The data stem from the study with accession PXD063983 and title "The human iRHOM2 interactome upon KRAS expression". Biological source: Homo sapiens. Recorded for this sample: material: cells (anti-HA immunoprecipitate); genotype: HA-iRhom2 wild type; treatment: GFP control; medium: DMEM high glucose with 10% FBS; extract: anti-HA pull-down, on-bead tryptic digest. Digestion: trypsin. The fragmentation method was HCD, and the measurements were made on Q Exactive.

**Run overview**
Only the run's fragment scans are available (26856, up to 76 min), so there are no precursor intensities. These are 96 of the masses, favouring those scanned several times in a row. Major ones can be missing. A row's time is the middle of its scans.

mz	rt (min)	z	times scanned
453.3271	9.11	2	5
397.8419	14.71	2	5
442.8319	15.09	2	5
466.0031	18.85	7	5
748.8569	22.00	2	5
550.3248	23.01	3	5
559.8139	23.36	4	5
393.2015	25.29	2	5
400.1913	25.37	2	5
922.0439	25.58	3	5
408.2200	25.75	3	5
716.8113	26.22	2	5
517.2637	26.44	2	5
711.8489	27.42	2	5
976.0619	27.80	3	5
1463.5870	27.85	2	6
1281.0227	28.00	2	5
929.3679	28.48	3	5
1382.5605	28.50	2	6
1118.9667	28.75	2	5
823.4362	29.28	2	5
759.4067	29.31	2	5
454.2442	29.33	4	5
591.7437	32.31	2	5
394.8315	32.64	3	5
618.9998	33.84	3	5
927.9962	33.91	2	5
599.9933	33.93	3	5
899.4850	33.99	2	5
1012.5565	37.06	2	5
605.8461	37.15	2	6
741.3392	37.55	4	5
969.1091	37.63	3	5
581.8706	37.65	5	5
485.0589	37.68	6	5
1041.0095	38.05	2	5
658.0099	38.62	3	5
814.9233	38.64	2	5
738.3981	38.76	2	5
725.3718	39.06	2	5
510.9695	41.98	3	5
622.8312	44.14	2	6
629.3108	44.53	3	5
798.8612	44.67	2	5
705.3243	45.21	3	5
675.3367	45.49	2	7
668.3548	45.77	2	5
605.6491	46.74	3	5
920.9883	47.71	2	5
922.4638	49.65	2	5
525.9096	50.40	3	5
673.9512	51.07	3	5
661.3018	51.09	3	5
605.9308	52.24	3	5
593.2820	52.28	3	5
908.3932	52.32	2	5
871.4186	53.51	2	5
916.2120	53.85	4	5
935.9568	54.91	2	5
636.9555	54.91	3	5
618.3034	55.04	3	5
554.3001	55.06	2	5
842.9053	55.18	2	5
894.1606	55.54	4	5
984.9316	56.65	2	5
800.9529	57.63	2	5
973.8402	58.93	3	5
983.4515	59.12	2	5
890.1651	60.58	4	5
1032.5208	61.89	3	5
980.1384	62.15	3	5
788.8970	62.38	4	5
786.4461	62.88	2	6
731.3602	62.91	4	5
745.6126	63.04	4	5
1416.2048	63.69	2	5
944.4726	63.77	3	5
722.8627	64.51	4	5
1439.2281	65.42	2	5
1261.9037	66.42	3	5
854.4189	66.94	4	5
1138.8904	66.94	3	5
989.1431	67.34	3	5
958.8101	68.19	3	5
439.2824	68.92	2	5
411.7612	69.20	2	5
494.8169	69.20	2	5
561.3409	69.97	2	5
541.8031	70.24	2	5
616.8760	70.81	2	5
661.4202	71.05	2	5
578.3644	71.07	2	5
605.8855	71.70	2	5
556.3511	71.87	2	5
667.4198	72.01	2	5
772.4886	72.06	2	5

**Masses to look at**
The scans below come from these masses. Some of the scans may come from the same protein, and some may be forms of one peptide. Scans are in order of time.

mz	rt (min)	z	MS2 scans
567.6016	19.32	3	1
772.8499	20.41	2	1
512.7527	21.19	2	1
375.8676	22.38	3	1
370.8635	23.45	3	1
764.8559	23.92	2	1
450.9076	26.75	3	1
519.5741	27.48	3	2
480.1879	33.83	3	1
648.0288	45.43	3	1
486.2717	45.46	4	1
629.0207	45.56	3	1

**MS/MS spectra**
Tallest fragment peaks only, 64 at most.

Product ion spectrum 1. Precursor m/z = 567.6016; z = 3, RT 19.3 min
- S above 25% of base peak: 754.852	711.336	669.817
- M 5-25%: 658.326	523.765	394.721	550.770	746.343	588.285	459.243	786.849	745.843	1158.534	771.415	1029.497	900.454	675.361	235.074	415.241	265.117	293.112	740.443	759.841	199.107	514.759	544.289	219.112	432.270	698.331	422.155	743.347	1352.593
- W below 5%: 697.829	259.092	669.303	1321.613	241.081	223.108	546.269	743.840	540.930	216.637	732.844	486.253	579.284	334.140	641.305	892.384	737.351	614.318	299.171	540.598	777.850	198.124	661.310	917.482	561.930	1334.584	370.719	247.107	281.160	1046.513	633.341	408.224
Leading candidate: KSM(ox)YEEEINETRR
Certainty: high, 99%
Source protein: Lamin-B1 (LMNB1, P20700)
Interpreted peaks: b2-H2O+ at 198.124, b2-NH3+ at 199.107, y3++ at 216.637, int(SM(ox)) at 235.074, int(EE-H2O) at 241.081, int(EE) at 259.092, int(YE-CO) at 265.117, y4++ at 281.160, int(YE) at 293.112, b3-CH4SO+ at 299.171, y6++ at 394.721, y3-NH3+ at 415.241, int(YEE) at 422.155, y3+ at 432.270, y7++ at 459.243, y8-H2O++ at 514.759, y8++ at 523.765, y4-NH3+ at 544.289, parent-CH4SO+++ at 546.269, parent-NH3+++ at 561.930, y9-H2O++ at 579.284, y9++ at 588.285, y5-NH3+ at 658.326, y10-NH3++ at 661.310, y10++ at 669.817, y5+ at 675.361, y11-CH4SO++ at 711.336, y11++ at 743.347, b12-H2O++ at 754.852, y6-NH3+ at 771.415, y12-H2O++ at 777.850, y12++ at 786.849, y7-NH3+ at 900.454, y7+ at 917.482, y8-NH3+ at 1029.497, y8+ at 1046.513, y9-NH3+ at 1158.534, y10-NH3+ at 1321.613

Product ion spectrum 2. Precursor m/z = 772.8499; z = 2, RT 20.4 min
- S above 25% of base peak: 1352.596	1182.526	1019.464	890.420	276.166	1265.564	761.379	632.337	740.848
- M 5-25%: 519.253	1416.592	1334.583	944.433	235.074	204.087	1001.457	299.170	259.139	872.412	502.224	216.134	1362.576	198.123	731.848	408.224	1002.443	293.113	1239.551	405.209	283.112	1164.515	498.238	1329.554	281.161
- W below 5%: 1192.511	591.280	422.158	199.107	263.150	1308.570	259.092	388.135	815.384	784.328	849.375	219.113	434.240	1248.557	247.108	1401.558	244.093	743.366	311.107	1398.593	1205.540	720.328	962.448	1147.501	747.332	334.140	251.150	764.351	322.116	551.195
Against scan 1, this peptide measures about 156.10 Da lighter. Moved by the same mass: that scan's y3+ to 276.166 (y2+ here), y5+ to 519.253 (y4+ here), y7+ to 761.379 (y6+ here), y8+ to 890.420 (y7+ here).
Leading candidate: KSM(ox)YEEEINETR
Certainty: high, 99%
Source protein: Lamin-B1 (LMNB1, P20700)
Interpreted peaks: b2-H2O+ at 198.123, b2-NH3+ at 199.107, b2+ at 216.134, int(SM(ox)) at 235.074, int(NE) at 244.093, int(EE) at 259.092, y2-NH3+ at 259.139, y2+ at 276.166, int(M(ox)Y-CO) at 283.112, int(YE) at 293.113, b3-CH4SO+ at 299.170, int(M(ox)Y) at 311.107, int(EEE) at 388.135, y3+ at 405.209, int(YEE) at 422.158, y4-NH3+ at 502.224, y4+ at 519.253, int(YEEE) at 551.195, b5-CH4SO+ at 591.280, y5+ at 632.337, parent-CH4SO++ at 740.848, y6-H2O+ at 743.366, y6+ at 761.379, y7-H2O+ at 872.412, y7+ at 890.420, b8-CH4SO+ at 962.448, y8-H2O+ at 1001.457, y8-NH3+ at 1002.443, y8+ at 1019.464, y9-H2O+ at 1164.515, y9+ at 1182.526, b10-CH4SO+ at 1205.540, y10-CH4SO+ at 1265.564, y10+ at 1329.554, y11-CH4SO+ at 1352.596, y11-H2O+ at 1398.593, y11+ at 1416.592

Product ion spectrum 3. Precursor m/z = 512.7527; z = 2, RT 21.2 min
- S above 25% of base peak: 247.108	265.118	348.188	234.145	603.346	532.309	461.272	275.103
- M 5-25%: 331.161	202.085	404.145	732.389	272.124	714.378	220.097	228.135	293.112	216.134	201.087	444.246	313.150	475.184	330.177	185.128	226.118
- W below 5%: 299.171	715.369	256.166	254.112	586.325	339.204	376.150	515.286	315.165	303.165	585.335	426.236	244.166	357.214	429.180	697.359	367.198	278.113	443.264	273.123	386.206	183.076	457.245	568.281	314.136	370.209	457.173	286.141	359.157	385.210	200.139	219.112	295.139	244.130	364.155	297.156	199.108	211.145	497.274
Leading candidate: EYEAALNSK
Certainty: high, 99%
Source protein: Lamin-B1 (LMNB1, P20700)
Interpreted peaks: int(EA-H2O) at 183.076, int(AL) at 185.128, int(LN-CO) at 200.139, int(EA) at 201.087, y2-H2O+ at 216.134, int(LN) at 228.135, y2+ at 234.145, int(EAA-H2O) at 254.112, int(AAL) at 256.166, a2+ at 265.118, int(EAA) at 272.124, b2-H2O+ at 275.103, b2+ at 293.112, int(LNS-H2O) at 297.156, int(ALN) at 299.171, int(LNS) at 315.165, y3-H2O+ at 330.177, y3-NH3+ at 331.161, y3+ at 348.188, int(AALN) at 370.209, int(EAAL) at 385.210, int(ALNS) at 386.206, b3-H2O+ at 404.145, y4-H2O+ at 443.264, y4-NH3+ at 444.246, y4+ at 461.272, b4-H2O+ at 475.184, y5-NH3+ at 515.286, y5+ at 532.309, y6-H2O+ at 585.335, y6-NH3+ at 586.325, y6+ at 603.346, y7-H2O+ at 714.378, y7-NH3+ at 715.369, y7+ at 732.389

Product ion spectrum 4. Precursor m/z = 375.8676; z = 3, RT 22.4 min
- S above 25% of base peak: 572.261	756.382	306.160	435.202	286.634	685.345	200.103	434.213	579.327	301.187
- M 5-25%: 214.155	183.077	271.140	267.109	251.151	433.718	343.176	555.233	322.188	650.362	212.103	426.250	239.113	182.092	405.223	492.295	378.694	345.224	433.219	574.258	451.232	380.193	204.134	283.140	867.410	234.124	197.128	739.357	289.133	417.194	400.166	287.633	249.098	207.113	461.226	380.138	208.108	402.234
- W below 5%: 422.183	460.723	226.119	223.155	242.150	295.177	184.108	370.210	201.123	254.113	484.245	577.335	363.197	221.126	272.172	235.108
Leading candidate: (cam)-LAQALHEMR
Certainty: medium, 70%
Source protein: Lamin-B1 (LMNB1, P20700), if the peptide is right
Interpreted peaks: int(AQ) at 200.103, a2+ at 214.155, int(LH-CO) at 223.155, int(HE-CO) at 239.113, b2+ at 242.150, int(HE-H2O) at 249.098, int(LH) at 251.151, int(HE) at 267.109, int(AQA) at 271.140, y4++ at 286.634, y2-NH3+ at 289.133, y2+ at 306.160, int(ALH) at 322.188, y5++ at 343.176, b3+ at 370.210, y6++ at 378.694, int(LHE) at 380.193, y3-H2O+ at 417.194, y7-H2O++ at 433.718, y7-NH3++ at 434.213, y3+ at 435.202, int(ALHE) at 451.232, y4-NH3+ at 555.233, y4+ at 572.261, y5+ at 685.345, y6-NH3+ at 739.357, y6+ at 756.382, y7-NH3+ at 867.410

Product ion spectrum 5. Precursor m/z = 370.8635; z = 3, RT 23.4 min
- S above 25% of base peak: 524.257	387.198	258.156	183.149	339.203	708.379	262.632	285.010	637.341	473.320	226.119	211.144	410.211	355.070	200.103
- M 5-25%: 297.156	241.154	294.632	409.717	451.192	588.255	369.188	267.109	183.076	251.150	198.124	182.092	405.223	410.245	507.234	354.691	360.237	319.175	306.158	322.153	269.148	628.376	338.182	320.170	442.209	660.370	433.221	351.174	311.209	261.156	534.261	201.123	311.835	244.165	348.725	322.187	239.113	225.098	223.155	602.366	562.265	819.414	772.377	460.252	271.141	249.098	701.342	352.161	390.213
Leading candidate: (+26)-LAQALHEM(ox)R
Certainty: fairly high, 85%
Source protein: Lamin-B1 (LMNB1, P20700)
Interpreted peaks: a2+ at 183.149, b2+ at 211.144, y2-CH4SO+ at 258.156, y4-CH4SO++ at 262.632, int(AQA) at 271.141, y4++ at 294.632, a3+ at 311.209, y5-CH4SO++ at 319.175, y2+ at 322.153, int(ALH) at 322.187, b3+ at 339.203, y5++ at 351.174, y3-CH4SO+ at 387.198, y7-NH3++ at 442.209, y3+ at 451.192, y4-CH4SO+ at 524.257, y4+ at 588.255, y5-CH4SO+ at 637.341, y5+ at 701.342, y6-CH4SO+ at 708.379, y6+ at 772.377

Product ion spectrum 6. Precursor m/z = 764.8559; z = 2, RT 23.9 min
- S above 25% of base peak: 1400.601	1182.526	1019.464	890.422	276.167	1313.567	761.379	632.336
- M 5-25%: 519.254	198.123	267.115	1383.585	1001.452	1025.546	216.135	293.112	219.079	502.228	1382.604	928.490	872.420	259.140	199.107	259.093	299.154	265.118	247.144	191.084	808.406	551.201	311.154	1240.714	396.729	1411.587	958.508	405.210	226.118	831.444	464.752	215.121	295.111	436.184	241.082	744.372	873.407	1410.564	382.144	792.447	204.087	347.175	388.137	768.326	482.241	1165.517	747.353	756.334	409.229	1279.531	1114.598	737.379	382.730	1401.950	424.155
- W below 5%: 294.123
Compared with scan 2, this peptide measures about 15.99 Da lighter. The peaks in common include scan 2's y2+, y3+, y4+, y5+, y6+, y7+, y8+ and y9+. Moved by the same mass: scan 2's y10+ to 1313.567, y11+ to 1400.601.
Leading candidate: KSMYEEEINETR
Certainty: high, 99%
Source protein: Lamin-B1 (LMNB1, P20700)
Interpreted peaks: int(SM-CO) at 191.084, b2-H2O+ at 198.123, b2-NH3+ at 199.107, b2+ at 216.135, int(SM) at 219.079, int(EE-H2O) at 241.082, int(EE) at 259.093, y2-NH3+ at 259.140, int(YE-CO) at 265.118, int(MY-CO) at 267.115, y2+ at 276.167, int(YE) at 293.112, int(MY) at 295.111, b3+ at 347.175, int(SMY) at 382.144, int(EEE) at 388.137, y3+ at 405.210, int(MYE) at 424.155, y4-NH3+ at 502.228, y4+ at 519.254, int(YEEE) at 551.201, y5+ at 632.336, parent-NH3++ at 756.334, y6+ at 761.379, b6+ at 768.326, y7+ at 890.422, y8-H2O+ at 1001.452, y8+ at 1019.464, y9+ at 1182.526, y10+ at 1313.567, y11-NH3+ at 1383.585, y11+ at 1400.601

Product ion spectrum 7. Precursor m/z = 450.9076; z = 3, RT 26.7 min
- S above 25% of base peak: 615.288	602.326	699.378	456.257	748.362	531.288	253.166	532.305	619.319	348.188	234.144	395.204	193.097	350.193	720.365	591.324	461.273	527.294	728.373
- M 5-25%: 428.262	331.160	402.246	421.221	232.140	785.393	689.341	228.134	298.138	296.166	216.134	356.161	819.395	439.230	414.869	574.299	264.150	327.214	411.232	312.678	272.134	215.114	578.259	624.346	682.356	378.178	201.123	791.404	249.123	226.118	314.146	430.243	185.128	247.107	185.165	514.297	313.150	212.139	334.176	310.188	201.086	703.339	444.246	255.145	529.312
Relative to scan 3, the neutral mass is about 326.21 Da heavier. Recurring here: scan 3's y2+, y3+, y4+ and y5+. Shifted by that mass: that scan's b2+ to 619.319 (b4+ here).
Leading candidate: (cam)-LREYEAALNSK
Certainty: medium, 65%
Source protein: Lamin-B1 (LMNB1, P20700), if the peptide is right
Interpreted peaks: y2-H2O+ at 216.134, y2+ at 234.144, b2-NH3+ at 310.188, b2+ at 327.214, y3-NH3+ at 331.160, y3+ at 348.188, a3+ at 428.262, b3-NH3+ at 439.230, y4-NH3+ at 444.246, b3+ at 456.257, y4+ at 461.273, y5-H2O+ at 514.297, y5+ at 532.305, int(REYE) at 578.259, a4+ at 591.324, b4+ at 619.319, a5+ at 720.365, b5+ at 748.362, a6+ at 791.404, b6+ at 819.395

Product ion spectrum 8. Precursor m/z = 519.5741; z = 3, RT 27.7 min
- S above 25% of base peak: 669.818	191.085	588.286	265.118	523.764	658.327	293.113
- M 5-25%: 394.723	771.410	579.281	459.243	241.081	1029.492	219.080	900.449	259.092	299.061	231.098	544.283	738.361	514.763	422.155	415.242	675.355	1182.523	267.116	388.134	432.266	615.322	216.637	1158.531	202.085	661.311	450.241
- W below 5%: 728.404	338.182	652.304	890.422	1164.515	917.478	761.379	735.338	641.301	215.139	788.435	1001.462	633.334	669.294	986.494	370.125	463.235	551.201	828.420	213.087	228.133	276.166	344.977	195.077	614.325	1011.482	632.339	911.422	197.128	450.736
Relative to scan 1, this peptide measures about 144.08 Da lighter. Recurring here: that scan's y3++, y5+, y6++, y7+, y7++, y8++, y9++ and y10++.
Leading candidate: SMYEEEINETRR
Certainty: high, 99%
Source protein: Lamin-B1 (LMNB1, P20700)
Interpreted peaks: a2+ at 191.085, int(ET-H2O) at 213.087, y3++ at 216.637, b2+ at 219.080, int(IN) at 228.133, int(ET) at 231.098, int(EE-H2O) at 241.081, int(EE) at 259.092, int(YE-CO) at 265.118, int(YE) at 293.113, y5++ at 338.182, int(EEE-H2O) at 370.125, int(EEE) at 388.134, y6++ at 394.723, y3-NH3+ at 415.242, int(YEE) at 422.155, y3+ at 432.266, y7-H2O++ at 450.241, y7++ at 459.243, y8-H2O++ at 514.763, y8++ at 523.764, y4-NH3+ at 544.283, int(YEEE) at 551.201, y9-H2O++ at 579.281, y9++ at 588.286, y5-NH3+ at 658.327, y10-NH3++ at 661.311, y10++ at 669.818, y5+ at 675.355, y11++ at 735.338, y6-NH3+ at 771.410, y6+ at 788.435, y7-NH3+ at 900.449, y7+ at 917.478, y8-NH3+ at 1029.492, y9-NH3+ at 1158.531

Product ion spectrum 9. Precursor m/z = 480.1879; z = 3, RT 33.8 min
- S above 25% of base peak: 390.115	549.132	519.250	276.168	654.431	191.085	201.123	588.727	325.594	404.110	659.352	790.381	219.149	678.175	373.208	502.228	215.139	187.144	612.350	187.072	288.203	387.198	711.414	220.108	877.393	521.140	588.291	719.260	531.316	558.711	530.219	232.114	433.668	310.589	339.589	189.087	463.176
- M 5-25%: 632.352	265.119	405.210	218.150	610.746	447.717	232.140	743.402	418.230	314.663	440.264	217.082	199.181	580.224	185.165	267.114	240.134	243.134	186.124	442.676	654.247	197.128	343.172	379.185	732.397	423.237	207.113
Compared with scan 6, this peptide measures about 90.16 Da lighter. Recurring here: scan 6's y2+, y3+ and y4+. Moved by the same mass: that scan's b6+ to 678.175 (b5+ here).
Leading candidate: SMYEEEINETR and a calcium ion in place of two protons (+37.947 Da), position not fixed by the fragments
Certainty: fairly high, 90%
Source protein: Lamin-B1 (LMNB1, P20700)
Interpreted peaks: a2+ at 191.085, y2+ at 276.168, y3-H2O+ at 387.198, y3+ at 405.210, y4-NH3+ at 502.228, y4+ at 519.250, a4+ at 521.140, b4+ at 549.132, y9++ at 610.746, b5+ at 678.175

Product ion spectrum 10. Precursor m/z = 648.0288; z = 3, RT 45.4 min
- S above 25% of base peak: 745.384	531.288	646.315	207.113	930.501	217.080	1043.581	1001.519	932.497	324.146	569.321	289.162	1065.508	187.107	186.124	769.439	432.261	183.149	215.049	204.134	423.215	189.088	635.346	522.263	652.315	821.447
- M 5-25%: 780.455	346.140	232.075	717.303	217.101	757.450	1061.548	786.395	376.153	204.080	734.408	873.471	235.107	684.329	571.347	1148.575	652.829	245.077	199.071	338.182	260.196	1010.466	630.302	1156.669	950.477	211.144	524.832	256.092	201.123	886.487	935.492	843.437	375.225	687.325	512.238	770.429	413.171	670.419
Leading candidate: KQLADETLLK(cam)VDLENR
Certainty: low, 40%
Source protein: Lamin-B1 (LMNB1, P20700), if the peptide is right
Interpreted peaks: y2+ at 289.162, y4+ at 531.288, y5+ at 646.315, y6+ at 745.384, b7+ at 786.395, y7+ at 930.501, y8+ at 1043.581, y9+ at 1156.669

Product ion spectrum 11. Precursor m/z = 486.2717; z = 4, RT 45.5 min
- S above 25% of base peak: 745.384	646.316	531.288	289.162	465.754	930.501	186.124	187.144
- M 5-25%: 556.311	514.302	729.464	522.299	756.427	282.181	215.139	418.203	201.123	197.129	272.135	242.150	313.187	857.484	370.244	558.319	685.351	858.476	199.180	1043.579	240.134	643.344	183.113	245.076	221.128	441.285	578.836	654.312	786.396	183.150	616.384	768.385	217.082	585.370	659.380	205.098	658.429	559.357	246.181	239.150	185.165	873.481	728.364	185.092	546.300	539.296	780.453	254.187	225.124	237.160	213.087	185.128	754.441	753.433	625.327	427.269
Leading candidate: KQLADETLLK(cam)VDLENR
Certainty: fairly high, 90%
Source protein: Lamin-B1 (LMNB1, P20700)
Interpreted peaks: int(LA) at 185.128, int(TL-CO) at 187.144, int(TL-H2O) at 197.129, int(TL) at 215.139, int(DE-CO) at 217.082, b2-H2O+ at 239.150, b2-NH3+ at 240.134, int(QL) at 242.150, int(DE) at 245.076, y2-NH3+ at 272.135, y2+ at 289.162, int(QLA) at 313.187, b3+ at 370.244, y3+ at 418.203, b4+ at 441.285, y7++ at 465.754, y8++ at 522.299, y4+ at 531.288, b5+ at 556.311, y9++ at 578.836, y5+ at 646.316, b6+ at 685.351, y6-NH3+ at 728.364, y6+ at 745.384, b7-H2O+ at 768.385, b7+ at 786.396, y7+ at 930.501, y8+ at 1043.579

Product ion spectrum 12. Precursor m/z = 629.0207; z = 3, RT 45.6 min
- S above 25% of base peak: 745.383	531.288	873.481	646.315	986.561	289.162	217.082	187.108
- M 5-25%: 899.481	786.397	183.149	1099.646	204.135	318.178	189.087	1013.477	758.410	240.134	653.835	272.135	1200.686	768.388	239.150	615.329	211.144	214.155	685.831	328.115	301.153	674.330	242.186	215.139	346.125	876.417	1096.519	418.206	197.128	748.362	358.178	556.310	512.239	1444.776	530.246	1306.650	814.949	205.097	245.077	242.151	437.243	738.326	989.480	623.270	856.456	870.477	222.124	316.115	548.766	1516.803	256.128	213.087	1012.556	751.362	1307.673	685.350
Against scan 11, the neutral mass is about 57.02 Da lighter. Shared peaks include scan 11's b5+, b6+, b7+, y2+, y3+, y4+, y5+ and y6+. Shifted by that mass, divided by the ion's charge: that scan's y7+ to 873.481, y7++ to 437.243, y8+ to 986.561.
Leading candidate: KQLADETLLKVDLENR
Certainty: high, 99%
Source protein: Lamin-B1 (LMNB1, P20700)
Interpreted peaks: int(TL-H2O) at 197.128, int(QL-CO) at 214.155, int(TL) at 215.139, int(DE-CO) at 217.082, b2-H2O+ at 239.150, b2-NH3+ at 240.134, int(QL) at 242.151, int(LK) at 242.186, int(DE) at 245.077, y2-NH3+ at 272.135, y2+ at 289.162, int(ADE) at 316.115, int(DET-H2O) at 328.115, int(DET) at 346.125, y3+ at 418.206, y7++ at 437.243, y4+ at 531.288, b5+ at 556.310, y5+ at 646.315, b6+ at 685.350, y6+ at 745.383, y13++ at 758.410, b7-H2O+ at 768.388, b7+ at 786.397, y14++ at 814.949, y7-NH3+ at 856.456, y7+ at 873.481, b8+ at 899.481, y8+ at 986.561, b9+ at 1012.556, y9+ at 1099.646, y10+ at 1200.686, y12+ at 1444.776

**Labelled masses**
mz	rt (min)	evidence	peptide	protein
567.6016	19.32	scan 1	KSM(ox)YEEEINETRR	LMNB1
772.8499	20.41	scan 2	KSM(ox)YEEEINETR	LMNB1
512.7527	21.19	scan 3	EYEAALNSK	LMNB1
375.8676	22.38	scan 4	(cam)-LAQALHEMR (uncertain)	LMNB1, if the peptide is right
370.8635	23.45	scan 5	(+26)-LAQALHEM(ox)R	LMNB1
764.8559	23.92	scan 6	KSMYEEEINETR	LMNB1
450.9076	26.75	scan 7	(cam)-LREYEAALNSK (uncertain)	LMNB1, if the peptide is right
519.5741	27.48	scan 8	SMYEEEINETRR	LMNB1
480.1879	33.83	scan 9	SMYEEEINETR + a calcium ion in place of two protons (+37.947 Da) (site open)	LMNB1
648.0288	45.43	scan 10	KQLADETLLK(cam)VDLENR (only a guess)	LMNB1, if the peptide is right
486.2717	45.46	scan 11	KQLADETLLK(cam)VDLENR	LMNB1
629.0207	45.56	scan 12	KQLADETLLKVDLENR	LMNB1

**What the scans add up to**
- Scans 1, 2, 3, 5, 6, 8, 9, 11 and 12: 7 peptides of Lamin-B1 (LMNB1, P20700). These scans cover residues 137-145, 182-197, 209-221 and 242-250 of its 586 residues. Scans 4, 7 and 10 may belong here too.